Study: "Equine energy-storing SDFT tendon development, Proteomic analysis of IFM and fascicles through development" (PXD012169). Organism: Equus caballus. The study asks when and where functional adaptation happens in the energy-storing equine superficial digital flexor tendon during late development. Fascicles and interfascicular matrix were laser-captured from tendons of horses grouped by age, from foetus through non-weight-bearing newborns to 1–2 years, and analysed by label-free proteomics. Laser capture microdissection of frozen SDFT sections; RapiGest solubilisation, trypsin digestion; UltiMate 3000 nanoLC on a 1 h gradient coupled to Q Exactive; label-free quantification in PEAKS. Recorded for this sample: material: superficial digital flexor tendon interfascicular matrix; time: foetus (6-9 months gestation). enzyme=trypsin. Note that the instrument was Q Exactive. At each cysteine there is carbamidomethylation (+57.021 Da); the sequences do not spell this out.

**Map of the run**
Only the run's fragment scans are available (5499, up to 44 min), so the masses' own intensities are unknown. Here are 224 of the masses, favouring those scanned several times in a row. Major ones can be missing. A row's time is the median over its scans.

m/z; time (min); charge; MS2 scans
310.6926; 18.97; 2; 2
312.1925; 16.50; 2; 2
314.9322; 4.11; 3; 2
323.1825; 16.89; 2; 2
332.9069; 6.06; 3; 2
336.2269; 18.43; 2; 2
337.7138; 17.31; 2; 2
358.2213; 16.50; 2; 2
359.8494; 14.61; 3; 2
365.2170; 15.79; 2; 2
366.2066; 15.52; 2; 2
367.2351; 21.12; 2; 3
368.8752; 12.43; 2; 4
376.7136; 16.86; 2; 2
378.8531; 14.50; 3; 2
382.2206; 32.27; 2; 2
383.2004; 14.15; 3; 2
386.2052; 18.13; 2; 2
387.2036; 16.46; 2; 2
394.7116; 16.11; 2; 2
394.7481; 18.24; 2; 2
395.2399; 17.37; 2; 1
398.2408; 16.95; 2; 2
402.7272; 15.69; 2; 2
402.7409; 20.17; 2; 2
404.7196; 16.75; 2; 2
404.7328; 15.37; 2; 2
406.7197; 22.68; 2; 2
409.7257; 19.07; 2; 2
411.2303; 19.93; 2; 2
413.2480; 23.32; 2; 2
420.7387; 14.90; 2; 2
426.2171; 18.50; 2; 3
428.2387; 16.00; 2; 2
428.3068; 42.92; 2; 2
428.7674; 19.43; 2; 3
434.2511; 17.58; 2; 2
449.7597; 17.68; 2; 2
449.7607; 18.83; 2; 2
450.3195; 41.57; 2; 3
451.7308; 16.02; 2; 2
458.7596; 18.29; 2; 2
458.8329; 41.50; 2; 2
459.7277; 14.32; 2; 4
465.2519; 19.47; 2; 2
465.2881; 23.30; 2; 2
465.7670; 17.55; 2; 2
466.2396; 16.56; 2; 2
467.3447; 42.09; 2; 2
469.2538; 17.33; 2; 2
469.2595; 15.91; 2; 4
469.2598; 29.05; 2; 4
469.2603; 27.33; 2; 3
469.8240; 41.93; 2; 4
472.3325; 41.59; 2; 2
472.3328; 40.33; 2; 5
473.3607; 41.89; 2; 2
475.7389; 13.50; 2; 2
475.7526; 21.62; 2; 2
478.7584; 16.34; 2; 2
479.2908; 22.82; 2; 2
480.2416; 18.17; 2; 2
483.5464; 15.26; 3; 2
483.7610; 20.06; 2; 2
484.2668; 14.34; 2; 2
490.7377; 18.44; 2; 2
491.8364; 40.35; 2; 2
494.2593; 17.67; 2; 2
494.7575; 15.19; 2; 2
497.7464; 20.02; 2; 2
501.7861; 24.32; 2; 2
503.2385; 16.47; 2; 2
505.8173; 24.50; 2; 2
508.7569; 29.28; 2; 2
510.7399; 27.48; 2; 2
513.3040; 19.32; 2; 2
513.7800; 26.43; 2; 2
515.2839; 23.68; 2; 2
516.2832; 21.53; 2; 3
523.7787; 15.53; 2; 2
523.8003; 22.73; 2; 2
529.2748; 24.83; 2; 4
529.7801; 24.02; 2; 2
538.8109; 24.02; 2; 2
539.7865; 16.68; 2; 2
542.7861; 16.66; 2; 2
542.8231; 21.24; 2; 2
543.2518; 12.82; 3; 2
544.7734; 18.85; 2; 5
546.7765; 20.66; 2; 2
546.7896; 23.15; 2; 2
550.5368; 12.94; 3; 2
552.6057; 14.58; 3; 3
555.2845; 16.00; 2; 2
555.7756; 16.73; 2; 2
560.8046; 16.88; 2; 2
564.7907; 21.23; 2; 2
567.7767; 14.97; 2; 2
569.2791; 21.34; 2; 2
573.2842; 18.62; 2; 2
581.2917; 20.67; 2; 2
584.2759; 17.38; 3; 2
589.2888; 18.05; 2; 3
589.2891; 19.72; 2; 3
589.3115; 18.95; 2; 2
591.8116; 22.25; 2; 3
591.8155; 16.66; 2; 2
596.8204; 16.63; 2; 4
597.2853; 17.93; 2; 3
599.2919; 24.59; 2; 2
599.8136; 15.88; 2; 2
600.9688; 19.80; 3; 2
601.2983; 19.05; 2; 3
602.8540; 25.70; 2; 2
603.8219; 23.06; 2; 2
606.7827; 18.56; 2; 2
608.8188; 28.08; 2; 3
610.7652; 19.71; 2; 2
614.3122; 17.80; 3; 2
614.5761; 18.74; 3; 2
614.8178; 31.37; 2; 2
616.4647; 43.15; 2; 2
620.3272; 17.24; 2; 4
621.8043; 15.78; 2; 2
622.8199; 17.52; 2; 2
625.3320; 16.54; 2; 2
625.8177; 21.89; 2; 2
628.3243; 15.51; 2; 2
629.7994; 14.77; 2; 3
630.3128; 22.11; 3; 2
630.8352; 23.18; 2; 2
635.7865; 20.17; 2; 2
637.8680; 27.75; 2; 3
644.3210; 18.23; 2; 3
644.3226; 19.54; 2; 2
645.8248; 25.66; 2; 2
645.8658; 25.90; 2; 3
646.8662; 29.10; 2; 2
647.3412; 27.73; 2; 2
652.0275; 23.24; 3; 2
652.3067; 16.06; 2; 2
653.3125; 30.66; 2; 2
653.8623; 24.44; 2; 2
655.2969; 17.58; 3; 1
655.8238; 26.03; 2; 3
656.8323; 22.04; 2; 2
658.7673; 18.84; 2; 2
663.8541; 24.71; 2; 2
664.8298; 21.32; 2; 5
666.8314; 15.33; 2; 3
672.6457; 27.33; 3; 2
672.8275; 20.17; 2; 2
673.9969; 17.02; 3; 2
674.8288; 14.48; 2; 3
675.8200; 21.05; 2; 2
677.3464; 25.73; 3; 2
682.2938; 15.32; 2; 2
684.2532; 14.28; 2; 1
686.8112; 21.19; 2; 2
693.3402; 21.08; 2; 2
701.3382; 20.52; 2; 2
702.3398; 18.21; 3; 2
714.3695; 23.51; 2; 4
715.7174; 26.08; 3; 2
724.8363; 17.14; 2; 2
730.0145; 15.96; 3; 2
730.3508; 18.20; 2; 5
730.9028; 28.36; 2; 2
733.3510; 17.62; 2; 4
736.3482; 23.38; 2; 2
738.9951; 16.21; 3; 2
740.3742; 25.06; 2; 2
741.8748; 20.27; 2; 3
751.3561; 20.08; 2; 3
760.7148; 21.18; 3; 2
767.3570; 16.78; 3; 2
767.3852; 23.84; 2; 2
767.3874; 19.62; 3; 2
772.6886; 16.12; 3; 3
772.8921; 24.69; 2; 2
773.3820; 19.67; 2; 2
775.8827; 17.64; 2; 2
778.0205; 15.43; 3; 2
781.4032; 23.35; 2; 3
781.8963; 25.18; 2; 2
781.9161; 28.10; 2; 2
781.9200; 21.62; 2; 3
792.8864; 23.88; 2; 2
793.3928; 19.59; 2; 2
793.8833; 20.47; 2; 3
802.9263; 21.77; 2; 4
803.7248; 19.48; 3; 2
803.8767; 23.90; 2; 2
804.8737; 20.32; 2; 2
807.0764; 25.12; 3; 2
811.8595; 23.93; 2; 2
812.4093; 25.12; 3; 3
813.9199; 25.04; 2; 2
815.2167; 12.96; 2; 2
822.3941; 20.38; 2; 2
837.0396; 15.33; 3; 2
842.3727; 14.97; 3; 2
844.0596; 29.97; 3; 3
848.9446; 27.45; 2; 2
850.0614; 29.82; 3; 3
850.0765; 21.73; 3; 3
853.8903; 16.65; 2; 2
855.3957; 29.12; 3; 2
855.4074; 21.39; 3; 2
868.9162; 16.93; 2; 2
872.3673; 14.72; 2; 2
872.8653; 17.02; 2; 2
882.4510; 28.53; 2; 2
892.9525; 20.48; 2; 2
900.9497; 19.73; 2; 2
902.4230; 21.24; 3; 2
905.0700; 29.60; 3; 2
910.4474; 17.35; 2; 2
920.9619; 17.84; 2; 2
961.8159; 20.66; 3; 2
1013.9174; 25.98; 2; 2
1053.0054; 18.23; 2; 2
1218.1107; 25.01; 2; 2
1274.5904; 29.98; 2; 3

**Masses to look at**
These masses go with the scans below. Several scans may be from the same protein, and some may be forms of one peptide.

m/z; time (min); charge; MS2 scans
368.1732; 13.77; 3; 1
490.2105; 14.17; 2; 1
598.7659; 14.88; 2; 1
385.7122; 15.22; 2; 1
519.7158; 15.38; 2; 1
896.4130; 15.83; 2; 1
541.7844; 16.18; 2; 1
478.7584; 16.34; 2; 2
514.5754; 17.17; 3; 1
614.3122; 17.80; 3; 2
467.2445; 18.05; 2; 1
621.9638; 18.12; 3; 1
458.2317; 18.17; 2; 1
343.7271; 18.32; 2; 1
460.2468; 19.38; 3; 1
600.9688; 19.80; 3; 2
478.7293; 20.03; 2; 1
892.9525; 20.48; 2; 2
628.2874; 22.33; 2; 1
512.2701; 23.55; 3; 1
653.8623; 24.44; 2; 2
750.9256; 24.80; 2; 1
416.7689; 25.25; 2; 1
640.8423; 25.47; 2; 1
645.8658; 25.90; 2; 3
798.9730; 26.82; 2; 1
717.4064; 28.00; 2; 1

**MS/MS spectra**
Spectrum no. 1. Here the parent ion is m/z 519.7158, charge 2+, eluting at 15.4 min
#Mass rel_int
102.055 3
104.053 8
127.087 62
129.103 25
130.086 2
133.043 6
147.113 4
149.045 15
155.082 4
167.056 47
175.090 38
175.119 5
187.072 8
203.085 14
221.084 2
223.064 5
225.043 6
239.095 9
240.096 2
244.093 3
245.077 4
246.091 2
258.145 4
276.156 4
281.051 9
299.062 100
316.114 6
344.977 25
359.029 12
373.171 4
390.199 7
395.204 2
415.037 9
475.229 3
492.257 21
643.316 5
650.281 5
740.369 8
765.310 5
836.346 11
Peak annotations:
- y1+ +K, 147.113
- y2+ +E, 276.156
- y3+ +N, 390.199
- y5+ +EM, 650.281
- y6+ +D, 765.310
- y7+ +A, 836.346
- b2+ +AM, 203.085
- y1-H2O+, 129.103
- y1-NH3+, 130.086
- y2-H2O+, 258.145
- y3-NH3+, 373.171
- a2+, 175.090
- ADE internal, 316.114
- immonium E, 102.055
- immonium M, 104.053
Proposed peptide: AMADEMNEK
Estimated confidence: firm, 99%
Protein: Caveolin-1 (CAV1, Q2QLB0)

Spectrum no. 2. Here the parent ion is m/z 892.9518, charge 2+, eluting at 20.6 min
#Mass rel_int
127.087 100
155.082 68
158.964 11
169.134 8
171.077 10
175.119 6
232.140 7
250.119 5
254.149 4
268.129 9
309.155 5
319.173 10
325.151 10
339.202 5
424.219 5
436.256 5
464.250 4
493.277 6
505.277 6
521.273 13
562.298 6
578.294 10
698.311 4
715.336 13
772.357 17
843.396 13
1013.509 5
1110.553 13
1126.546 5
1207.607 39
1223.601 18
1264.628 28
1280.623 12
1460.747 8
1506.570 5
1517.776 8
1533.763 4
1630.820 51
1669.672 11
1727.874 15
Peak annotations:
- y1+ +R, 175.119
- y2+ +G, 232.140
- y3+ +S, 319.173
- y7+, 715.336
- y8+ +G, 772.357
- y9+ +A, 843.396
- y11+ +GL, 1013.509
- y12+ +P, 1110.553
- y13+ +P, 1207.607
- y14+ +G, 1264.628
- y16+ +PV, 1460.747
- y17+ +G, 1517.776
- y18+ +P[+15.9949], 1630.820
- y19+ +P, 1727.874
- b2+ +GP, 155.082
- b3+ +P[+15.9949], 268.129
- b4+ +G, 325.151
- b6+ +PV, 521.273
- b7+ +G, 578.294
- y7-NH3+, 698.311
- b3-H2O+, 250.119
- a2+, 127.087
- a6+, 493.277
- P[+15.9949]G internal, 171.077
- GPV internal, 254.149
- GPPG internal, 309.155
- PGLA internal, 339.202
- P[+15.9949]GPVG internal, 424.219
- PPGLA internal, 436.256
- PP[+15.9949]GPV internal, 464.250
- PVGPPG internal, 505.277
Proposed peptide: GPP[+15.9949]GPVGPPGLAGPP[+15.9949]GESGR
Estimated confidence: fair, 70%
Protein: Collagen type I alpha 1 chain (COL1A1, A0A9L0RB71), if the peptide is right

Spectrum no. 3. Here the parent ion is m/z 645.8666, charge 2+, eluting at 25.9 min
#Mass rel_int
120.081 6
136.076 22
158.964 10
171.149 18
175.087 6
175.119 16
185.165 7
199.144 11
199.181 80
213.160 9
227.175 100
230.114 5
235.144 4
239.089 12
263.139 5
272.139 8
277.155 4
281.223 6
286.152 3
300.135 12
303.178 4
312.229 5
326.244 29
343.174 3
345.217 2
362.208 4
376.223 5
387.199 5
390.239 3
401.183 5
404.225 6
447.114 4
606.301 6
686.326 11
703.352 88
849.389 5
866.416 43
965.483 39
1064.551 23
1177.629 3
Peak annotations:
- y1+ +R, 175.119
- y7+, 965.483
- y8+ +V, 1064.551
- y9+ +I, 1177.629
- b2+ +LI, 227.175
- b3+ +V, 326.244
- a2+, 199.181
- IV-CO internal, 185.165
- IV internal, 213.160
Proposed peptide: LIVHQRMHTR
Estimated confidence: good, 90%
Protein: Zinc finger protein 268 (ZNF268, F6SCM2)

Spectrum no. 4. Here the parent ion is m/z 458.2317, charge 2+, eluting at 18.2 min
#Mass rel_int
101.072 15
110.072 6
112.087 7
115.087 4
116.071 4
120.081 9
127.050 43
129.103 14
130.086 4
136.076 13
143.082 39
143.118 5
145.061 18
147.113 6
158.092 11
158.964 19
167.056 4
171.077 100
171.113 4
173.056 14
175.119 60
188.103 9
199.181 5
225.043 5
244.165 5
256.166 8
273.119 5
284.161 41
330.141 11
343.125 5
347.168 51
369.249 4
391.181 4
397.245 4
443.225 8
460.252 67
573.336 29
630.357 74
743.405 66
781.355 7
Peak annotations:
- y1+ +R, 175.119
- y3+ +GD, 347.168
- y4+ +L, 460.252
- y5+ +L, 573.336
- y6+ +G, 630.357
- y7+ +P[+15.9949], 743.405
- b2+ +GD, 173.056
- b4+ +P[+15.9949]G, 343.125
- y1-NH3+, 158.092
- y2-NH3+, 273.119
- y3-NH3+, 330.141
- y4-NH3+, 443.225
- a2+, 145.061
- P[+15.9949]G-CO internal, 143.082
- GL-CO internal, 143.118
- P[+15.9949]G internal, 171.077
- GL internal, 171.113
- P[+15.9949]GL internal, 284.161
- P[+15.9949]GLL internal, 397.245
- immonium R-NH3, 112.087
Proposed peptide: GDP[+15.9949]GLLGDR
Estimated confidence: good, 90%
Protein: Collagen type IV alpha 2 chain (COL4A2, F6Q0M8)

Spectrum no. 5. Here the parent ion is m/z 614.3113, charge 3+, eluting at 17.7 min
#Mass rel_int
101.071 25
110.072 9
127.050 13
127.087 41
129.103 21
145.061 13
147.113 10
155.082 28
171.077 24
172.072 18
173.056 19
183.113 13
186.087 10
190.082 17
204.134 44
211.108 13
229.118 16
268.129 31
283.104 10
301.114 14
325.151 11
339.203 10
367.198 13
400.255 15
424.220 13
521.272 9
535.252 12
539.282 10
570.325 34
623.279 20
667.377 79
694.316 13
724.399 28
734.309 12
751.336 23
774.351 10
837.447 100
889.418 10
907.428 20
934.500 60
Peak annotations:
- y1+ +K, 147.113
- y2+ +G, 204.134
- y4+ +PV, 400.255
- y6+ +P[+15.9949]G, 570.325
- y7+ +P, 667.377
- y8+ +G, 724.399
- y9+ +P[+15.9949], 837.447
- y10+ +P, 934.500
- b4+, 367.198
- b5+ +G, 424.220
- b6+ +P, 521.272
- b11+, 907.428
- b11-H2O+, 889.418
- a2+, 129.103
- a4+, 339.203
- SG-H2O internal, 127.050
- GP-CO internal, 127.087
- SG internal, 145.061
- GP internal, 155.082
- P[+15.9949]G internal, 171.077
- GN internal, 172.072
- PP[+15.9949]-CO internal, 183.113
- NA internal, 186.087
- PP[+15.9949] internal, 211.108
- GPP[+15.9949] internal, 268.129
- GPP[+15.9949]G internal, 325.151
- PP[+15.9949]GPP[+15.9949]G internal, 535.252
Proposed peptide: VGPP[+15.9949]GPSGNAGPP[+15.9949]GPP[+15.9949]GPVGK
Estimated confidence: fair, 65%
Protein: Collagen type I alpha 1 chain (COL1A1, A0A9L0RB71), if the peptide is right

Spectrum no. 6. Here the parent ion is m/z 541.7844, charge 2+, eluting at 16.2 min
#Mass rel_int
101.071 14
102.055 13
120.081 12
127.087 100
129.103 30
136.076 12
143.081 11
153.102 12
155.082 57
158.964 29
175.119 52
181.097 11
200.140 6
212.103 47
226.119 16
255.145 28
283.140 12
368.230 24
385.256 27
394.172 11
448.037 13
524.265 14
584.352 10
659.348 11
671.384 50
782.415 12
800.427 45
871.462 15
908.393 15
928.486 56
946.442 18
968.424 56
Peak annotations:
- y1+ +R, 175.119
- y3+ +PL, 385.256
- y5+ +AQ, 584.352
- y6+ +S, 671.384
- y7+ +E, 800.427
- y8+ +A, 871.462
- y9+ +G, 928.486
- b2+ +GP, 155.082
- b3+ +G, 212.103
- b4+ +A, 283.140
- y3-NH3+, 368.230
- y7-H2O+, 782.415
- b5-H2O+, 394.172
- a2+, 127.087
- a4+, 255.145
- QP internal, 226.119
- immonium Q, 101.071
- immonium E, 102.055
Proposed peptide: GPGAESAQPLR
Estimated confidence: firm, 99%
Protein: Cation-independent mannose-6-phosphate receptor (IGF2R, F6VWA8)

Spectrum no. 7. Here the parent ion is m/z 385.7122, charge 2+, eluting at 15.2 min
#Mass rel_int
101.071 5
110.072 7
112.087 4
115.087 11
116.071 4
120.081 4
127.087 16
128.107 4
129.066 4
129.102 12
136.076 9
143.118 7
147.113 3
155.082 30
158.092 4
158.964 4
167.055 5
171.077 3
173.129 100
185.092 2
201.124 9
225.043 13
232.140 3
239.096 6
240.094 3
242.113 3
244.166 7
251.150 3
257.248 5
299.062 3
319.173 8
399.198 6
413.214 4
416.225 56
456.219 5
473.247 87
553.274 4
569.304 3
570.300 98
Peak annotations:
- y2+ +GR, 232.140
- y3+ +S, 319.173
- y4+ +P, 416.225
- y5+ +G, 473.247
- y6+ +P, 570.300
- b2+ +SL, 201.124
- y1-NH3+, 158.092
- y4-NH3+, 399.198
- y5-NH3+, 456.219
- y6-NH3+, 553.274
- a2+, 173.129
- PG-CO internal, 127.087
- PG internal, 155.082
- PS internal, 185.092
- GPS internal, 242.113
- immonium R-NH3, 112.087
Proposed peptide: SLPGPSGR
Estimated confidence: firm, 99%
Protein: Collagen type IV alpha 1 chain (COL4A1, A0A9L0SYP8)

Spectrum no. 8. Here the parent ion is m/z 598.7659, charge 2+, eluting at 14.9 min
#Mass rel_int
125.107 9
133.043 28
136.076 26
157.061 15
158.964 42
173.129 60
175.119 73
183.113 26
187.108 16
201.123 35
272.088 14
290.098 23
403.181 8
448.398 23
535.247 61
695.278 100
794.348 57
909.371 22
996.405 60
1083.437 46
Peak annotations:
- y1+ +R, 175.119
- y5+, 535.247
- y6+ +C, 695.278
- y7+ +V, 794.348
- y8+ +D, 909.371
- y9+ +S, 996.405
- y10+ +S, 1083.437
- b2+ +LS, 201.123
- b4+ +SD, 403.181
- b2-H2O+, 183.113
- a2+, 173.129
- SSD-H2O internal, 272.088
- SSD internal, 290.098
- immonium C(cam), 133.043
Proposed peptide: LSSDVCSTGDR
Estimated confidence: firm, 99%
Protein: Cation-independent mannose-6-phosphate receptor (IGF2R, F6VWA8)

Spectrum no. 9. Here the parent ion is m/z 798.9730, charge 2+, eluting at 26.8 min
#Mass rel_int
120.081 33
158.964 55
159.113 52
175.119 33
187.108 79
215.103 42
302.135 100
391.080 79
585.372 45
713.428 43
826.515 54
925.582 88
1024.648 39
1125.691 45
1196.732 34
Peak annotations:
- y1+ +R, 175.119
- y5+, 585.372
- y6+ +Q, 713.428
- y7+ +I, 826.515
- y8+ +V, 925.582
- y9+ +V, 1024.648
- y10+ +T, 1125.691
- y11+ +A, 1196.732
- b2+ +SV, 187.108
- b3+ +D, 302.135
- a2+, 159.113
- VD internal, 215.103
Proposed peptide: SVDVATVVIQPTVLR
Estimated confidence: firm, 99%
Protein: Prostaglandin F2 receptor negative regulator (PTGFRN, A0A3Q2I8G7)

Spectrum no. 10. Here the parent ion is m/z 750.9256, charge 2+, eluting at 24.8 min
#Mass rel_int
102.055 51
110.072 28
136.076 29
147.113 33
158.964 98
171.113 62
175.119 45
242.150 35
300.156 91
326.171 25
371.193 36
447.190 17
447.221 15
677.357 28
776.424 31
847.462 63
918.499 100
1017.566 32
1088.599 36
Peak annotations:
- y1+ +R, 175.119
- y6+, 677.357
- y7+ +V, 776.424
- y8+ +A, 847.462
- y9+ +A, 918.499
- y10+ +V, 1017.566
- y11+ +A, 1088.599
- b2+ +LG, 171.113
- b3+ +E, 300.156
- AVA internal, 242.150
- GELA internal, 371.193
- immonium E, 102.055
Proposed peptide: LGELAVAAVTSNTVR
Estimated confidence: firm, 99%
Protein: Tenascin XB (TNXB, A0A9L0S3K2)

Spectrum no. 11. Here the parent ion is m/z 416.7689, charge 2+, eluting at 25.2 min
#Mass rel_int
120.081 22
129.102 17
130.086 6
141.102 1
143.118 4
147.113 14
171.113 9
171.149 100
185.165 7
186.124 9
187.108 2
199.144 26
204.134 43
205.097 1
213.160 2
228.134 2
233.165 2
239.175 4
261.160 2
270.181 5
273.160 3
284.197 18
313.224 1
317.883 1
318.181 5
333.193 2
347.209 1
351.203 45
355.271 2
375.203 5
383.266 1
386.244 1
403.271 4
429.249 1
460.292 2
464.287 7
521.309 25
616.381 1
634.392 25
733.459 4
Peak annotations:
- y1+ +K, 147.113
- y2+ +G, 204.134
- y3+ +F, 351.203
- y4+ +L, 464.287
- y5+ +G, 521.309
- y5++, 261.160
- y6+ +I, 634.392
- y7+ +V, 733.459
- b2+ +VV, 199.144
- y1-H2O+, 129.102
- y1-NH3+, 130.086
- y2-H2O+, 186.124
- y2-NH3+, 187.108
- y3-H2O+, 333.193
- a2+, 171.149
- IG-CO internal, 143.118
- IG internal, 171.113
- VI-CO internal, 185.165
- FG internal, 205.097
- VI internal, 213.160
- VIG internal, 270.181
- IGL internal, 284.197
- GLF internal, 318.181
- GLFG internal, 375.203
- VIGL internal, 383.266
- immonium F, 120.081
Proposed peptide: VVIGLFGK
Estimated confidence: firm, 99%
Protein: Peptidyl-prolyl cis-trans isomerase (PPIB, A5YBL8)

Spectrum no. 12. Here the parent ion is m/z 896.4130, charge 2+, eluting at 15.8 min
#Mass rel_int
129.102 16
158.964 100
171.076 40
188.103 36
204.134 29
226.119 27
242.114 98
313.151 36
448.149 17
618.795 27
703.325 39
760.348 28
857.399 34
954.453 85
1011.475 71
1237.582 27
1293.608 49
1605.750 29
Peak annotations:
- y2+ +GK, 204.134
- y7+, 703.325
- y8+ +G, 760.348
- y9+ +P, 857.399
- y10+ +P, 954.453
- y11+ +G, 1011.475
- b2+ +GP[+15.9949], 171.076
- y1-H2O+, 129.102
- PQ internal, 226.119
- SGP internal, 242.114
Proposed peptide: GP[+15.9949]SGPQGPSGPPGP[+15.9949]AGEEGK
Estimated confidence: speculative, 20%
Alternative assignments: GPSGP[+15.9949]QGPSGPPGP[+15.9949]AGEEGK - speculative, 5%; GPSGPQGP[+15.9949]SGPPGP[+15.9949]AGEEGK - speculative, 5%
Too few site-determining ions to place the modification firmly.
Protein: a variant or close relative of Collagen type I alpha 1 chain (COL1A1, A0A9L0RB71), if the peptide is right

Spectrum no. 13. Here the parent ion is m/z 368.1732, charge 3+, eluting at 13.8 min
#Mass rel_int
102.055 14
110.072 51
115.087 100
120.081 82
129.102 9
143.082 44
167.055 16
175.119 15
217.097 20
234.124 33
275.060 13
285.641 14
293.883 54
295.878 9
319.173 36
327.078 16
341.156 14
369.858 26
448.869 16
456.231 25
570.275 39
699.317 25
Peak annotations:
- y1+ +R, 175.119
- y3+ +SG, 319.173
- y4+ +H, 456.231
- y5+ +N, 570.275
- y5++, 285.641
- y6+ +E, 699.317
- b2+ +AA, 143.082
- y6-H2O++, 341.156
- a2+, 115.087
- immonium E, 102.055
- immonium H, 110.072
- immonium F, 120.081
Proposed peptide: AANFENHSGR
Estimated confidence: firm, 99%
Protein: Vinculin (VCL, A0A9L0RX02)

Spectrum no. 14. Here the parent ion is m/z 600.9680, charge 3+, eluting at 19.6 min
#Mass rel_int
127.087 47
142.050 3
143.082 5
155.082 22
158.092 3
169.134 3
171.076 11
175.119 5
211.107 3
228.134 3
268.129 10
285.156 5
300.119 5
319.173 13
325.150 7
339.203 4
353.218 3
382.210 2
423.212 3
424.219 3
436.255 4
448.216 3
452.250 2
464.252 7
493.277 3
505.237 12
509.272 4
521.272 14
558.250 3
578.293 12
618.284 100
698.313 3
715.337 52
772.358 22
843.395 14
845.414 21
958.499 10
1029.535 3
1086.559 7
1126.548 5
Peak annotations:
- y1+ +R, 175.119
- y3+ +SG, 319.173
- y4+ +E, 448.216
- y5+ +G, 505.237
- y6+ +P[+15.9949], 618.284
- y7+ +P, 715.337
- y8+ +G, 772.358
- y9+ +A, 843.395
- y12+ +P[+15.9949]GL, 1126.548
- b2+ +GP, 155.082
- b3+ +P[+15.9949], 268.129
- b4+ +G, 325.150
- b6+ +PV, 521.272
- b7+ +G, 578.293
- b10+ +PP[+15.9949]G, 845.414
- b11+ +L, 958.499
- b12+ +A, 1029.535
- b13+ +G, 1086.559
- y1-NH3+, 158.092
- y7-NH3+, 698.313
- a2+, 127.087
- a6+, 493.277
- P[+15.9949]G-CO internal, 143.082
- P[+15.9949]G internal, 171.076
- PP[+15.9949] internal, 211.107
- P[+15.9949]GE internal, 300.119
- LAGP internal, 339.203
- P[+15.9949]GPVG internal, 424.219
- PP[+15.9949]GLA internal, 452.250
- PP[+15.9949]GPV internal, 464.252
- PP[+15.9949]GLAG internal, 509.272
Proposed peptide: GPP[+15.9949]GPVGPP[+15.9949]GLAGPP[+15.9949]GESGR
Estimated confidence: fair, 70%
Protein: Collagen type I alpha 1 chain (COL1A1, A0A9L0RB71), if the peptide is right

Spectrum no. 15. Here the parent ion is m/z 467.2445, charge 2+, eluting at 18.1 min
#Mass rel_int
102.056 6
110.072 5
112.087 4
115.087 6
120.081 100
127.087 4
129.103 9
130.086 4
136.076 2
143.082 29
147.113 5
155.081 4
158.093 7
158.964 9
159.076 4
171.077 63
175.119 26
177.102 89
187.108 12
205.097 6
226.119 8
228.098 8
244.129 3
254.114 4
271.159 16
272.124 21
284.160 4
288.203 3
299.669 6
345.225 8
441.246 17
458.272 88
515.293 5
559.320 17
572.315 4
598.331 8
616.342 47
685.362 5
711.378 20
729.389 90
Peak annotations:
- y1+ +R, 175.119
- y2+ +L, 288.203
- y3+ +G, 345.225
- y4+ +P[+15.9949], 458.272
- y5+ +T, 559.320
- y6+ +G, 616.342
- y7+ +P[+15.9949], 729.389
- b2+ +GF, 205.097
- y1-NH3+, 158.093
- y4-NH3+, 441.246
- y5-H2O++, 271.159
- y6-H2O+, 598.331
- y6-H2O++, 299.669
- y7-H2O+, 711.378
- a2+, 177.102
- P[+15.9949]G-CO internal, 143.082
- GT internal, 159.076
- P[+15.9949]G internal, 171.077
- P[+15.9949]GT-H2O internal, 254.114
- P[+15.9949]GT internal, 272.124
- P[+15.9949]GL internal, 284.160
- immonium R-NH3, 112.087
- immonium F, 120.081
Proposed peptide: GFP[+15.9949]GTP[+15.9949]GLR
Estimated confidence: good, 90%
Protein: Collagen type IV alpha 1 chain (COL4A1, A0A9L0SYP8)

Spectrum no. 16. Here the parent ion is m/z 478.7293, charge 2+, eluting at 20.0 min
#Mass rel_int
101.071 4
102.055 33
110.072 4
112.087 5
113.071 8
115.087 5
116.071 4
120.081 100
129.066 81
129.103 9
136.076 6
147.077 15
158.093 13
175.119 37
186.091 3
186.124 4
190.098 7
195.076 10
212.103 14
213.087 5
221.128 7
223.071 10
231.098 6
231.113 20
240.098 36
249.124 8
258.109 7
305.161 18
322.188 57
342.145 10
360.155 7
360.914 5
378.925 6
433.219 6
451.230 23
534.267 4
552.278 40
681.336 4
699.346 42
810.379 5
Peak annotations:
- y1+ +R, 175.119
- y2+ +F, 322.188
- y3+ +E, 451.230
- y4+ +T, 552.278
- y5+ +F, 699.346
- b2+ +EQ, 258.109
- y1-NH3+, 158.093
- y2-NH3+, 305.161
- y3-H2O+, 433.219
- y4-H2O+, 534.267
- y5-H2O+, 681.336
- y6-NH3+, 810.379
- b2-H2O+, 240.098
- a1+, 102.055
- TE-H2O internal, 213.087
- FT-CO internal, 221.128
- TE internal, 231.098
- FT-H2O internal, 231.113
- FT internal, 249.124
- immonium Q, 101.071
- immonium R-NH3, 112.087
- immonium F, 120.081
Proposed peptide: EQFTEFR
Estimated confidence: firm, 99%
Protein: Reticulocalbin-1 (RCN1, A0A5F5PIC6)

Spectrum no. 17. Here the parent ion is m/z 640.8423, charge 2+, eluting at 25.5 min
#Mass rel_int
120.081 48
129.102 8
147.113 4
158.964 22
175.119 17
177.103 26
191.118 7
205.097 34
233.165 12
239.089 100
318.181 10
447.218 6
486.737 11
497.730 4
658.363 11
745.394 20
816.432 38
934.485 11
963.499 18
Peak annotations:
- y1+ +R, 175.119
- y6+, 658.363
- y7+ +S, 745.394
- y8+ +A, 816.432
- y9+ +F, 963.499
- b2+ +GF, 205.097
- b3+ +L, 318.181
- a2+, 177.103
- immonium F, 120.081
Proposed peptide: GFLFASGQNLAR
Estimated confidence: firm, 99%
Protein: Cytosol aminopeptidase (LAP3, A0A3Q2HRL1)

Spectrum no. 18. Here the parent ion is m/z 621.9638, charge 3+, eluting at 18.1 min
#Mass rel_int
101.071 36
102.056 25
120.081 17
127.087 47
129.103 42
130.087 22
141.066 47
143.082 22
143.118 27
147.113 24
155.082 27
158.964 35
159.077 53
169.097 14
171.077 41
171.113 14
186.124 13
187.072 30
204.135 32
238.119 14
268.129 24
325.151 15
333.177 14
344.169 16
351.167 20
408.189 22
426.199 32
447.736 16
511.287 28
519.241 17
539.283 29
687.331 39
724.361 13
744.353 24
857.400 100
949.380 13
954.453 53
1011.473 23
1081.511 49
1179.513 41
Peak annotations:
- y1+ +K, 147.113
- y2+ +G, 204.135
- y3+ +E, 333.177
- y5+ +GE, 519.241
- y7+ +PA, 687.331
- y7++, 344.169
- y8+ +G, 744.353
- y9+ +P[+15.9949], 857.400
- y10+ +P, 954.453
- y11+ +G, 1011.473
- b2+ +GE, 187.072
- y1-H2O+, 129.103
- y1-NH3+, 130.087
- y2-H2O+, 186.124
- a2+, 159.077
- P[+15.9949]GP internal, 268.129
- GPP[+15.9949]G internal, 325.151
- P[+15.9949]GPTG internal, 426.199
- P[+15.9949]GPTGI internal, 539.283
- immonium Q, 101.071
- immonium E, 102.056
Proposed peptide: GEP[+15.9949]GPTGIQGPP[+15.9949]GPAGEEGK
Estimated confidence: fair, 70%
Protein: Collagen type I alpha 1 chain (COL1A1, A0A9L0RB71), if the peptide is right

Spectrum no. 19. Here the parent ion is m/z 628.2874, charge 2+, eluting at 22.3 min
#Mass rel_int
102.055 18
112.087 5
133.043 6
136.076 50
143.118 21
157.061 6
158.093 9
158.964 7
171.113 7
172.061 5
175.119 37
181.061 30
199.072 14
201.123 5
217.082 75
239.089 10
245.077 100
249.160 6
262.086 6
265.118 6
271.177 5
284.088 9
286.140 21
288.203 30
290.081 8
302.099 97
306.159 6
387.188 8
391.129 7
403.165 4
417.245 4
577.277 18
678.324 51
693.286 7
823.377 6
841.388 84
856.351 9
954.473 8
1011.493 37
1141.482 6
Peak annotations:
- y1+ +R, 175.119
- y2+ +L, 288.203
- y3+ +E, 417.245
- y4+ +C, 577.277
- y5+ +T, 678.324
- y6+ +Y, 841.388
- y7+ +L, 954.473
- y8+ +G, 1011.493
- b2+ +DE, 245.077
- b3+ +G, 302.099
- y1-NH3+, 158.093
- y2-NH3+, 271.177
- y6-H2O+, 823.377
- b3-H2O+, 284.088
- a2+, 217.082
- GL-CO internal, 143.118
- GL internal, 171.113
- TC internal, 262.086
- YT internal, 265.118
- CE internal, 290.081
- TCE internal, 391.129
- CEL internal, 403.165
- immonium E, 102.055
- immonium R-NH3, 112.087
- immonium C(cam), 133.043
- immonium Y, 136.076
Proposed peptide: DEGLYTCELR
Estimated confidence: firm, 99%
Protein: Thy-1 membrane glycoprotein (THY1, A0A9L0TJ45)

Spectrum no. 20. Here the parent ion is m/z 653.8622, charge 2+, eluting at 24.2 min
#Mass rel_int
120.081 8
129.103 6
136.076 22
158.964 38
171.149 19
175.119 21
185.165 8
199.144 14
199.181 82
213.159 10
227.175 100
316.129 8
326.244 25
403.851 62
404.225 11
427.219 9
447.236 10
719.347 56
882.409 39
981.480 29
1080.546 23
Against scan 3, this peptide measures about 15.99 Da heavier. Shared peaks include that scan's b2+, b3+ and y1+. Moved by the same mass: scan 3's y7+ to 981.480, y8+ to 1080.546.
Peak annotations:
- y1+ +R, 175.119
- y7+, 981.480
- y8+ +V, 1080.546
- b2+ +LI, 227.175
- b3+ +V, 326.244
- a2+, 199.181
- IV-CO internal, 185.165
- IV internal, 213.159
Proposed peptide: LIVHQRM[+15.9949]HTR
Estimated confidence: good, 85%
Protein: Zinc finger protein 268 (ZNF268, F6SCM2)

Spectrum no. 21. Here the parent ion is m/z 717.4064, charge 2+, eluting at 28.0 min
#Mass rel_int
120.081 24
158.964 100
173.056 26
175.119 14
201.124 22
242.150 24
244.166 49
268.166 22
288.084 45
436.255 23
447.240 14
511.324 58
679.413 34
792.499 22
Peak annotations:
- y2+ +PK, 244.166
- y5+ +PGL, 511.324
- y7+ +PA, 679.413
- y8+ +L, 792.499
- b2+ +GD, 173.056
- b3+ +D, 288.084
- IGA internal, 242.150
- PGL internal, 268.166
- PAPGL internal, 436.255
Proposed peptide: GDDIGALLPAPGLPK
Estimated confidence: good, 90%
Protein: IgG receptor FcRn large subunit p51 (FCGRT, A0A9L0T9P6)

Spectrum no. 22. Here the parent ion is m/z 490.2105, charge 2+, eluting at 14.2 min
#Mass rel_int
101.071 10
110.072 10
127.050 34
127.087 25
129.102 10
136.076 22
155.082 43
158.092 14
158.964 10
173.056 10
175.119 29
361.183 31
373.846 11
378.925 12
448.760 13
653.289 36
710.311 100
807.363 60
Peak annotations:
- y1+ +R, 175.119
- y3+ +GE, 361.183
- y5+ +YE, 653.289
- y6+ +G, 710.311
- y7+ +P, 807.363
- b2+ +GD, 173.056
- y1-NH3+, 158.092
- PG-CO internal, 127.087
- PG internal, 155.082
- immonium Y, 136.076
Proposed peptide: GDPGYEGER
Estimated confidence: firm, 99%
Protein: Collagen alpha-1(VI) chain (COL6A1, A0A3Q2KM06)

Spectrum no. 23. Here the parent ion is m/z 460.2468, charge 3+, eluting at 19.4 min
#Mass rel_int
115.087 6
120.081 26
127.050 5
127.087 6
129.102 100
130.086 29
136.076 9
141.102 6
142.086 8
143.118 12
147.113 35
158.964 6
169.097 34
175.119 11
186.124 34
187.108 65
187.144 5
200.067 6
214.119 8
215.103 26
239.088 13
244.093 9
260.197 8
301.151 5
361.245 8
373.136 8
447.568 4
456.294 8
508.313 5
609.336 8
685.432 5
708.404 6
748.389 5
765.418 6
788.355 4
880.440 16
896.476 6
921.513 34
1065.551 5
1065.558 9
Peak annotations:
- y1+ +K, 147.113
- y2+ +I, 260.197
- y3+ +T, 361.245
- y4+ +F, 508.313
- y6+ +QE, 765.418
- y7+ +D, 880.440
- y9+ +GK, 1065.558
- b2+ +VD, 215.103
- y1-H2O+, 129.102
- y1-NH3+, 130.086
- y6-NH3+, 748.389
- a2+, 187.108
- GKD internal, 301.151
- DQE internal, 373.136
- immonium F, 120.081
Proposed peptide: VDVGKDQEFTIK
Estimated confidence: firm, 99%
Protein: Filamin A (FLNA, F7BH02)

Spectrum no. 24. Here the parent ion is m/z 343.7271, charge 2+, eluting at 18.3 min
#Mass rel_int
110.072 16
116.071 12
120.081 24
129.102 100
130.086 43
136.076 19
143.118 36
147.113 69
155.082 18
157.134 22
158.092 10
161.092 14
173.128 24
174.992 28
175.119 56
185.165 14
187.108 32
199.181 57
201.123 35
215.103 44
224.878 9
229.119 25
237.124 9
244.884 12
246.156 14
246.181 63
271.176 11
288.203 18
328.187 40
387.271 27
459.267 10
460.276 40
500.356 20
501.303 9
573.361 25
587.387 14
Peak annotations: nothing assigned
Proposed peptide: not identified

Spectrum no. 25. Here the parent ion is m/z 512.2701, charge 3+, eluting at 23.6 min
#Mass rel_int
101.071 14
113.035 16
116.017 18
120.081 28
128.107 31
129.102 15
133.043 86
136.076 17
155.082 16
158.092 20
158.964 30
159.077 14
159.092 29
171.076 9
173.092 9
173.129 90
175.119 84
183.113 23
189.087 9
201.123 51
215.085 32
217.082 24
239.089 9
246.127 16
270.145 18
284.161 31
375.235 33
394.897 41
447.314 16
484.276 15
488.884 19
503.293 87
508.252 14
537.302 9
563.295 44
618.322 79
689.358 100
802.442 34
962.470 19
Peak annotations:
- y1+ +R, 175.119
- y3+ +SL, 375.235
- y4+ +Q, 503.293
- y5+ +D, 618.322
- y6+ +A, 689.358
- y7+ +L, 802.442
- y8+ +C, 962.470
- b2+ +VT, 201.123
- y1-NH3+, 158.092
- y9-H2O++, 508.252
- b2-H2O+, 183.113
- b3-H2O+, 270.145
- b5-H2O+, 484.276
- a2+, 173.129
- TA-H2O internal, 155.082
- TS-H2O internal, 171.076
- TA internal, 173.092
- TS internal, 189.087
- immonium Q, 101.071
- immonium C(cam), 133.043
Proposed peptide: VTSLTACLADQSLR
Estimated confidence: firm, 99%
Protein: Thy-1 membrane glycoprotein (THY1, A0A9L0TJ45)

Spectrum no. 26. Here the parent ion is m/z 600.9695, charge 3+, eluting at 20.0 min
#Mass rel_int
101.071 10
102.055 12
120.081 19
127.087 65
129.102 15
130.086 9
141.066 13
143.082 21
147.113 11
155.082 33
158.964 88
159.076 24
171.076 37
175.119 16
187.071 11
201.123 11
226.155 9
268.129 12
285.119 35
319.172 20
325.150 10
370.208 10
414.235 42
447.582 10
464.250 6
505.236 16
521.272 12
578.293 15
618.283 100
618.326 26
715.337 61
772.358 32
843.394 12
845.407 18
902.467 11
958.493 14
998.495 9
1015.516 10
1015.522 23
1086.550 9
Peak annotations:
- y1+ +R, 175.119
- y3+ +SG, 319.172
- y5+ +GE, 505.236
- y6+ +P[+15.9949], 618.283
- y7+ +P, 715.337
- y8+ +G, 772.358
- y9+ +A, 843.394
- b2+ +GP, 155.082
- b3+ +P[+15.9949], 268.129
- b4+ +G, 325.150
- b6+ +PV, 521.272
- b7+ +G, 578.293
- b10+ +PP[+15.9949]G, 845.407
- b11+ +L, 958.493
- b13+ +AG, 1086.550
- a2+, 127.087
- P[+15.9949]G-CO internal, 143.082
- GE-CO internal, 159.076
- P[+15.9949]G internal, 171.076
- GE internal, 187.071
- PP[+15.9949]GPV internal, 464.250
- immonium E, 102.055
Proposed peptide: GPP[+15.9949]GPVGPP[+15.9949]GLAGPP[+15.9949]GESGR
Estimated confidence: fair, 65%
Protein: Collagen type I alpha 1 chain (COL1A1, A0A9L0RB71), if the peptide is right

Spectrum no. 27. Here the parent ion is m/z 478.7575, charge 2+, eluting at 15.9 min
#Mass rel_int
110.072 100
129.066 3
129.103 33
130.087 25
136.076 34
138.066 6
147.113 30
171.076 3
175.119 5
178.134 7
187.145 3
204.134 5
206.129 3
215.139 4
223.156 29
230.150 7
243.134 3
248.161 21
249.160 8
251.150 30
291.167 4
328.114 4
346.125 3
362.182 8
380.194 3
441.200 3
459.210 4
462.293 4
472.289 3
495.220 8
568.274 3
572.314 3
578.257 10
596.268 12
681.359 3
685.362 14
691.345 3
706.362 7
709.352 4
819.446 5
Peak annotations:
- y1+ +K, 147.113
- y2+ +T, 248.161
- y4+ +TL, 462.293
- y6+ +ED, 706.362
- y7+ +L, 819.446
- b2+ +HL, 251.150
- b3+ +E, 380.194
- b4+ +D, 495.220
- b5+ +T, 596.268
- b6+ +L, 709.352
- y1-H2O+, 129.103
- y1-NH3+, 130.087
- y2-H2O+, 230.150
- b3-H2O+, 362.182
- b5-H2O+, 578.257
- b6-H2O+, 691.345
- a2+, 223.156
- a5+, 568.274
- a6+, 681.359
- TL-CO internal, 187.145
- TL internal, 215.139
- LE internal, 243.134
- EDT-H2O internal, 328.114
- EDT internal, 346.125
- LEDT internal, 459.210
- immonium H, 110.072
Proposed peptide: HLEDTLTK
Estimated confidence: firm, 99%
Protein: Serpin family A member 1 (SERPINA1, A0A5F5PRE7)

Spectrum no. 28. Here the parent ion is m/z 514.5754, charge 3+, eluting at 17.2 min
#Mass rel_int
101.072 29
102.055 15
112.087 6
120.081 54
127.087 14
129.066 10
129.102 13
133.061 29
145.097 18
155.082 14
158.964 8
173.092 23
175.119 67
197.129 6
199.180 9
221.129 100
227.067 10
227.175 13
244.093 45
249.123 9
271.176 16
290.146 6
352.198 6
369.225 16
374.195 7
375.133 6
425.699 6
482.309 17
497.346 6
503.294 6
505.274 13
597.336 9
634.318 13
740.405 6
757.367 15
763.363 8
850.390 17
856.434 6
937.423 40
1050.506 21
Peak annotations:
- y1+ +R, 175.119
- y2+ +D, 290.146
- y4+ +SK, 505.274
- y5+ +E, 634.318
- y6+ +E, 763.363
- y7+ +S, 850.390
- y7++, 425.699
- y8+ +S, 937.423
- y9+ +L, 1050.506
- b2+ +TF, 249.123
- a2+, 221.129
- DQ internal, 244.093
- immonium Q, 101.072
- immonium E, 102.055
- immonium R-NH3, 112.087
- immonium F, 120.081
Proposed peptide: TFDQLSSEESKDR
Estimated confidence: firm, 99%
Protein: Reticulocalbin-1 (RCN1, A0A5F5PIC6)

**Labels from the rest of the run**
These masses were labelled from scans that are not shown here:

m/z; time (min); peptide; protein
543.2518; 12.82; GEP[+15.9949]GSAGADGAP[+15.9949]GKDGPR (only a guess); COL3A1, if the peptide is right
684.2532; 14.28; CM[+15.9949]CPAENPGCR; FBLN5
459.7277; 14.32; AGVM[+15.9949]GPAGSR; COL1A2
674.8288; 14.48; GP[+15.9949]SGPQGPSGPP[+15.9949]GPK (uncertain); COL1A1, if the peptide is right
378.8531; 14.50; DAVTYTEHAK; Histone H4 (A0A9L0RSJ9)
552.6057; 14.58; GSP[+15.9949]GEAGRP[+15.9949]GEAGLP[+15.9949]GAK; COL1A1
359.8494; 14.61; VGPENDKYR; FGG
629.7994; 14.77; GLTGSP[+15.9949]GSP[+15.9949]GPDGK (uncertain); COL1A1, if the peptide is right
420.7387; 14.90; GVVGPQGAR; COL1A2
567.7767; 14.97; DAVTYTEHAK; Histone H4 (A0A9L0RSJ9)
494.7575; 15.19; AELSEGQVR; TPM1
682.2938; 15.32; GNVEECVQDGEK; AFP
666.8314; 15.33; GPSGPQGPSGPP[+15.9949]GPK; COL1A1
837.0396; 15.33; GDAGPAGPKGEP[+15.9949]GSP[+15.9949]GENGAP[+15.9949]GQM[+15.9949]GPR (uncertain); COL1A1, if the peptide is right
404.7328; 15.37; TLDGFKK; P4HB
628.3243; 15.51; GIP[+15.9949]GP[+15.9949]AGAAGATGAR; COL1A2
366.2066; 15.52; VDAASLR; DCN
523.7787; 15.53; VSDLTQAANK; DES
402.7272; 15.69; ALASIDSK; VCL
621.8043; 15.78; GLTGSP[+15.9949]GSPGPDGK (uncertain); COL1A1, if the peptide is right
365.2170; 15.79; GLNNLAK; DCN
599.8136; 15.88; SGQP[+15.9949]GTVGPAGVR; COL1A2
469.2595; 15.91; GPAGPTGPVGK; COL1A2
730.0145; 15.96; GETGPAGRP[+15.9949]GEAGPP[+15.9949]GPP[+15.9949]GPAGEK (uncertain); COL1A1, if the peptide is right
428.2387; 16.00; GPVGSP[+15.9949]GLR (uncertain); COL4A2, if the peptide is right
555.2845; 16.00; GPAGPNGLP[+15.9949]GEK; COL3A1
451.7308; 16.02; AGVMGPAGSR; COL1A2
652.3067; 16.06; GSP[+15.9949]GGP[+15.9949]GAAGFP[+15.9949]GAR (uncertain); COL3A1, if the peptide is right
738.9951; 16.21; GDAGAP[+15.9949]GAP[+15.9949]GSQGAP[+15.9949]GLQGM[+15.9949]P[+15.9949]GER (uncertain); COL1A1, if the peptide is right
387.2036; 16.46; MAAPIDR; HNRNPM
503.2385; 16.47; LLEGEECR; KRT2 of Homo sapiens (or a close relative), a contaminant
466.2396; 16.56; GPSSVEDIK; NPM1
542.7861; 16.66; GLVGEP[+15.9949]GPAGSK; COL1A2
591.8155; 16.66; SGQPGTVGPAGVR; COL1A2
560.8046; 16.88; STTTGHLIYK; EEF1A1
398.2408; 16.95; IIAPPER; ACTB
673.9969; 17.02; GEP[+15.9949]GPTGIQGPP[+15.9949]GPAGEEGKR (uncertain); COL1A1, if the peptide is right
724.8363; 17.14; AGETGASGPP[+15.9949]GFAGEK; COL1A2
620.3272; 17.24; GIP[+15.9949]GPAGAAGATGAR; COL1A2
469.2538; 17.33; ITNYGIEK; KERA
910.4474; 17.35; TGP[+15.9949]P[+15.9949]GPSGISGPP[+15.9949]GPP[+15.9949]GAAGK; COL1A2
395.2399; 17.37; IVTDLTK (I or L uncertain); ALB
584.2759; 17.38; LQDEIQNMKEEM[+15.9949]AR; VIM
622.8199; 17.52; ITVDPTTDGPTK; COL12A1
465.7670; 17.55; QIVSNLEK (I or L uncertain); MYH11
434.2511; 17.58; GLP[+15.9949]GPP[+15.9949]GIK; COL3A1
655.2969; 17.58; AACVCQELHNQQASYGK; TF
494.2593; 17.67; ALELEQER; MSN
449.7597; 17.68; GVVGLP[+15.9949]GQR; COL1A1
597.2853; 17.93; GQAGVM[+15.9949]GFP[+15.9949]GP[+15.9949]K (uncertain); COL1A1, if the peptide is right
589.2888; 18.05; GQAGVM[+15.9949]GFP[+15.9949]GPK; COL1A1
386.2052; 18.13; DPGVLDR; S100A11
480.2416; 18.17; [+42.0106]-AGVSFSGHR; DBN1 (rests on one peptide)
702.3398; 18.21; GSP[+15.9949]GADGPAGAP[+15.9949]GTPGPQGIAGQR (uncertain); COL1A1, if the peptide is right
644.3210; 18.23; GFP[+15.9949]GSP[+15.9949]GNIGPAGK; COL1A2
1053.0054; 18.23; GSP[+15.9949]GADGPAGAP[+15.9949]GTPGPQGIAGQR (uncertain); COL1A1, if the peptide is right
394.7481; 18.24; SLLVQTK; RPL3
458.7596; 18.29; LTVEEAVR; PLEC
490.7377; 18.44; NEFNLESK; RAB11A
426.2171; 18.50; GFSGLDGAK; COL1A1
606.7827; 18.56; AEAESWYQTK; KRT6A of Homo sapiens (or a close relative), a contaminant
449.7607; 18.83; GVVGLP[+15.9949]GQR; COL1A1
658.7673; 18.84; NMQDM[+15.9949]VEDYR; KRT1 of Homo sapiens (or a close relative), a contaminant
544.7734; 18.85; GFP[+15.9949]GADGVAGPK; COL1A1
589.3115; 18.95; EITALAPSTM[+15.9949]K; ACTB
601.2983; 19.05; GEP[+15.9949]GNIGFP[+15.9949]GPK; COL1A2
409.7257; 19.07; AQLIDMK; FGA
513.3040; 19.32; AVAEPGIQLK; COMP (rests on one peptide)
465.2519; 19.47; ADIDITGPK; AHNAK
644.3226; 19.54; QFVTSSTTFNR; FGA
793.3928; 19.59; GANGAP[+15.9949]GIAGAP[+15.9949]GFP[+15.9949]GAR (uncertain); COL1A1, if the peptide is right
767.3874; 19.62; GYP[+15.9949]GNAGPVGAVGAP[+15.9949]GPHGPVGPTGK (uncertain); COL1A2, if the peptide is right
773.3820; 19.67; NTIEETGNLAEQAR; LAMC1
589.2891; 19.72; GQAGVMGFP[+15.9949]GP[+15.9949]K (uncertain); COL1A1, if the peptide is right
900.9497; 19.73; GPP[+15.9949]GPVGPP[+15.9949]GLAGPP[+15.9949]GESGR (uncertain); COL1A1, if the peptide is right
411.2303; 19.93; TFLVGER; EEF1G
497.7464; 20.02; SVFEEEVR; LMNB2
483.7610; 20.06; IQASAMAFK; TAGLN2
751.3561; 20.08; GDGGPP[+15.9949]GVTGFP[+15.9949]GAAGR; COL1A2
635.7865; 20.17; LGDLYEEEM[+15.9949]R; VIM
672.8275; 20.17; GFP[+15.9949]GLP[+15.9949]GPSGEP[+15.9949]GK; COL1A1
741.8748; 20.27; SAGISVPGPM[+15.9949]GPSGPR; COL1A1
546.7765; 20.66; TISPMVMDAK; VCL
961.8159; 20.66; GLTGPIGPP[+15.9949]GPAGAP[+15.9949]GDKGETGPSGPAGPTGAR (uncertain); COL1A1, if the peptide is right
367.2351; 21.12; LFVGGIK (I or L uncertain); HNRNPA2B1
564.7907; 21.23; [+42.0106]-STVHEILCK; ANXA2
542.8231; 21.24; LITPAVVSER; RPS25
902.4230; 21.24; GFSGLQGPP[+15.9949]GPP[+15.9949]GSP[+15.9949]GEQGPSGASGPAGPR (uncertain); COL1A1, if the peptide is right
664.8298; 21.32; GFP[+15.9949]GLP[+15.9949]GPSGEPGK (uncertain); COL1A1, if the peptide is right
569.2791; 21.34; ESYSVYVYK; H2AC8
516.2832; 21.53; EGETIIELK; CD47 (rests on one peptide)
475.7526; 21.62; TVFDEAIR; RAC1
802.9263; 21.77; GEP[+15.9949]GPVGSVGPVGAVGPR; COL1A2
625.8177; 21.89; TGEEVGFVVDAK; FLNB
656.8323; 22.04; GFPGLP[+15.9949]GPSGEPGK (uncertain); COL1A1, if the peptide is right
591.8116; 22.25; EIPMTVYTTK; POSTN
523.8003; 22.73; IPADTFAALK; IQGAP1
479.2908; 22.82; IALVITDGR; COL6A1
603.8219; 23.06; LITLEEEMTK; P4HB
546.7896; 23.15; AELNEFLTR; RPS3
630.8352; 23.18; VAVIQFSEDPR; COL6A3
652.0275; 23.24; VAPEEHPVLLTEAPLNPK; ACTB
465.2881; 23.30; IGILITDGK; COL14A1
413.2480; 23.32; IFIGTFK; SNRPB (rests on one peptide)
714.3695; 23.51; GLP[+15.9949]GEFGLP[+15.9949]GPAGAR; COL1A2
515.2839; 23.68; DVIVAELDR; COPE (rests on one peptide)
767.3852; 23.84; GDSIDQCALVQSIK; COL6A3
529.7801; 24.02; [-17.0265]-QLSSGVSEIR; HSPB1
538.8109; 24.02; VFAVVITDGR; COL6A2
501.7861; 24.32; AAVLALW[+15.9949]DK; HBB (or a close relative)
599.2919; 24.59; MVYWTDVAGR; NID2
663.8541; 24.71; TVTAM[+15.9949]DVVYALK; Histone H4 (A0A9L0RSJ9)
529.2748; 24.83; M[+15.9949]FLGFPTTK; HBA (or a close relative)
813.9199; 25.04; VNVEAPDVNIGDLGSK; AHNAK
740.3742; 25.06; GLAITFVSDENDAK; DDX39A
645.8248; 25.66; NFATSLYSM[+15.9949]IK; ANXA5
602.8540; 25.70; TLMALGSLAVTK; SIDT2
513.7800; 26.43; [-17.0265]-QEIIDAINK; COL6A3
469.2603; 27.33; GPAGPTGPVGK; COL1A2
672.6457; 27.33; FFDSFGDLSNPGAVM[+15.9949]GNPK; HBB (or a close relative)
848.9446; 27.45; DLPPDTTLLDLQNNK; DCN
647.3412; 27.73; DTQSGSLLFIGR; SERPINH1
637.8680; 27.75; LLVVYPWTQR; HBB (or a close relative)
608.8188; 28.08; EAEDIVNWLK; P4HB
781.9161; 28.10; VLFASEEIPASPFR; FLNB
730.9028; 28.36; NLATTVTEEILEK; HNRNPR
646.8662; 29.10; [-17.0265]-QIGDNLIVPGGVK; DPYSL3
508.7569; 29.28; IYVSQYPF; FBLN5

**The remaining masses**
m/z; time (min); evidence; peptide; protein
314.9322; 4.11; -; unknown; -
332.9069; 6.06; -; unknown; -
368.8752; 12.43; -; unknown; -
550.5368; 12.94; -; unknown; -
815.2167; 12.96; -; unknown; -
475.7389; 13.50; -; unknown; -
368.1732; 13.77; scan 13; AANFENHSGR; VCL
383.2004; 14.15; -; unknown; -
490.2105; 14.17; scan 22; GDPGYEGER; COL6A1
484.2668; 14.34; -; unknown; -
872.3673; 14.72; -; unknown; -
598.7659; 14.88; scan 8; LSSDVCSTGDR; IGF2R
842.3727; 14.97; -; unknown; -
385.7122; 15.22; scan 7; SLPGPSGR; COL4A1
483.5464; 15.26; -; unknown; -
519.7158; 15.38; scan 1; AMADEMNEK; CAV1
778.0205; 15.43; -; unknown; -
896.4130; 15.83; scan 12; GP[+15.9949]SGPQGPSGPPGP[+15.9949]AGEEGK (only a guess); a variant or close relative of COL1A1, if the peptide is right
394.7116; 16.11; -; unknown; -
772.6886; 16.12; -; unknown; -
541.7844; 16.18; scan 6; GPGAESAQPLR; IGF2R
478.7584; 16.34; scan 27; HLEDTLTK; SERPINA1
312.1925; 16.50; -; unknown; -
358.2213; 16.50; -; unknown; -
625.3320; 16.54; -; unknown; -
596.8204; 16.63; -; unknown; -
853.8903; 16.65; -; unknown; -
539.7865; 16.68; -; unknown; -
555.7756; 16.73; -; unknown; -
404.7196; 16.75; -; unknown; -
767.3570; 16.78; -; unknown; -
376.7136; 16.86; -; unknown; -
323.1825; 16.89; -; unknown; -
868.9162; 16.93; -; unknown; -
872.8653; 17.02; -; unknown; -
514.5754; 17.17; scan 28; TFDQLSSEESKDR; RCN1
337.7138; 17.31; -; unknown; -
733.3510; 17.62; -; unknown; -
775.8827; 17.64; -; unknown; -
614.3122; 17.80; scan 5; VGPP[+15.9949]GPSGNAGPP[+15.9949]GPP[+15.9949]GPVGK (uncertain); COL1A1, if the peptide is right
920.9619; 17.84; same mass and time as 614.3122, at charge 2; VGPP[+15.9949]GPSGNAGPP[+15.9949]GPP[+15.9949]GPVGK (uncertain); COL1A1, if the peptide is right
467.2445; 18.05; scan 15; GFP[+15.9949]GTP[+15.9949]GLR; COL4A1
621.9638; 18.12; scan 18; GEP[+15.9949]GPTGIQGPP[+15.9949]GPAGEEGK (uncertain); COL1A1, if the peptide is right
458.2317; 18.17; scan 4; GDP[+15.9949]GLLGDR; COL4A2
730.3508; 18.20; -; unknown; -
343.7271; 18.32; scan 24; unknown; -
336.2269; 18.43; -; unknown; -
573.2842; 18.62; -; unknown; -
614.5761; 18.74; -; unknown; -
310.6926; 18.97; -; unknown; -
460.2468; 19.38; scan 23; VDVGKDQEFTIK; FLNA
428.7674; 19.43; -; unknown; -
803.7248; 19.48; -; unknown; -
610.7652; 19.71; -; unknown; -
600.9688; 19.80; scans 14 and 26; GPP[+15.9949]GPVGPP[+15.9949]GLAGPP[+15.9949]GESGR (uncertain); COL1A1, if the peptide is right
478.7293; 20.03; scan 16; EQFTEFR; RCN1
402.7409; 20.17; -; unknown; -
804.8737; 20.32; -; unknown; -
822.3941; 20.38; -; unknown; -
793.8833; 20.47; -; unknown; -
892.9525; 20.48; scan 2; GPP[+15.9949]GPVGPPGLAGPP[+15.9949]GESGR (uncertain); COL1A1, if the peptide is right
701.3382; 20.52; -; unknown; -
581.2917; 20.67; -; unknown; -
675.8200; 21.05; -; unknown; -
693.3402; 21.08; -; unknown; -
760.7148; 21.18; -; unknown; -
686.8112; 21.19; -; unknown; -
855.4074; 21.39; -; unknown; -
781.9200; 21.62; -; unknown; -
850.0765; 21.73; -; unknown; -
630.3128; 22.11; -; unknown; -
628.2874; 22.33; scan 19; DEGLYTCELR; THY1
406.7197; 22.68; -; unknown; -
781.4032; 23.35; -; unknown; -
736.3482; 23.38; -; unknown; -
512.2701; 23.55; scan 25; VTSLTACLADQSLR; THY1
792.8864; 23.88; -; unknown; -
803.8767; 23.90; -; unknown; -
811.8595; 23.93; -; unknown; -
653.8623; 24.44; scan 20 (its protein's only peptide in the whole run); LIVHQRM[+15.9949]HTR; ZNF268 (rests on one peptide)
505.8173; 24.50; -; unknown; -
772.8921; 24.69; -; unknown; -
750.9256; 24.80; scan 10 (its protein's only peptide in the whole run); LGELAVAAVTSNTVR; TNXB (rests on one peptide)
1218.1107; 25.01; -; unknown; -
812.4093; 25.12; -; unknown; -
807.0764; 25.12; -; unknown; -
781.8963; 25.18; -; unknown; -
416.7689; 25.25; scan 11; VVIGLFGK; PPIB
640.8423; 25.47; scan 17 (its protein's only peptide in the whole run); GFLFASGQNLAR; LAP3 (rests on one peptide)
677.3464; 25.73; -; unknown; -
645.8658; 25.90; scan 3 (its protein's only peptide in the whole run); LIVHQRMHTR; ZNF268 (rests on one peptide)
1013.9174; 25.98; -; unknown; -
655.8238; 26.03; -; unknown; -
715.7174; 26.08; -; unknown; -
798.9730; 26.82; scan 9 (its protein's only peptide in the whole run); SVDVATVVIQPTVLR; PTGFRN (rests on one peptide)
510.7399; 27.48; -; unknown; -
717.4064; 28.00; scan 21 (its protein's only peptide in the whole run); GDDIGALLPAPGLPK; FCGRT (rests on one peptide)
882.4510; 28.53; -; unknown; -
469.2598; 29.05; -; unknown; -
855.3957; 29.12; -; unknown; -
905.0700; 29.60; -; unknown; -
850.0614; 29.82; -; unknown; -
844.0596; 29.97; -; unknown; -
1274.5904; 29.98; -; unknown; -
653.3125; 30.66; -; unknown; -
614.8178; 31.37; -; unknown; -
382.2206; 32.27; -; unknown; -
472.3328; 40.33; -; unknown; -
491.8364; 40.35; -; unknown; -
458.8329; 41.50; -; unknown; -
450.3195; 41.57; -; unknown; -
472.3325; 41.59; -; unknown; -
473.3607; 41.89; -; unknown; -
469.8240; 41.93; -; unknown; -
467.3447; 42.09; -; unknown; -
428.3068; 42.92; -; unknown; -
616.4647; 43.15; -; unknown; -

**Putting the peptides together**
- Scans 6 and 8: 2 peptides of Cation-independent mannose-6-phosphate receptor (IGF2R, F6VWA8). These scans cover residues 1244-1254 and 2407-2417 of its 2472 residues.
- Scans 7 and 15: 2 peptides of Collagen type IV alpha 1 chain (COL4A1, A0A9L0SYP8). These scans cover residues 347-355 and 402-409 of its 1669 residues.
- Scans 16 and 28: 2 peptides of Reticulocalbin-1 (RCN1, A0A5F5PIC6). These scans cover residues 68-80 and 247-253 of its 328 residues.
- Scans 19 and 25: 2 peptides of Thy-1 membrane glycoprotein (THY1, A0A9L0TJ45). These scans cover residues 68-81 and 144-153 of its 207 residues.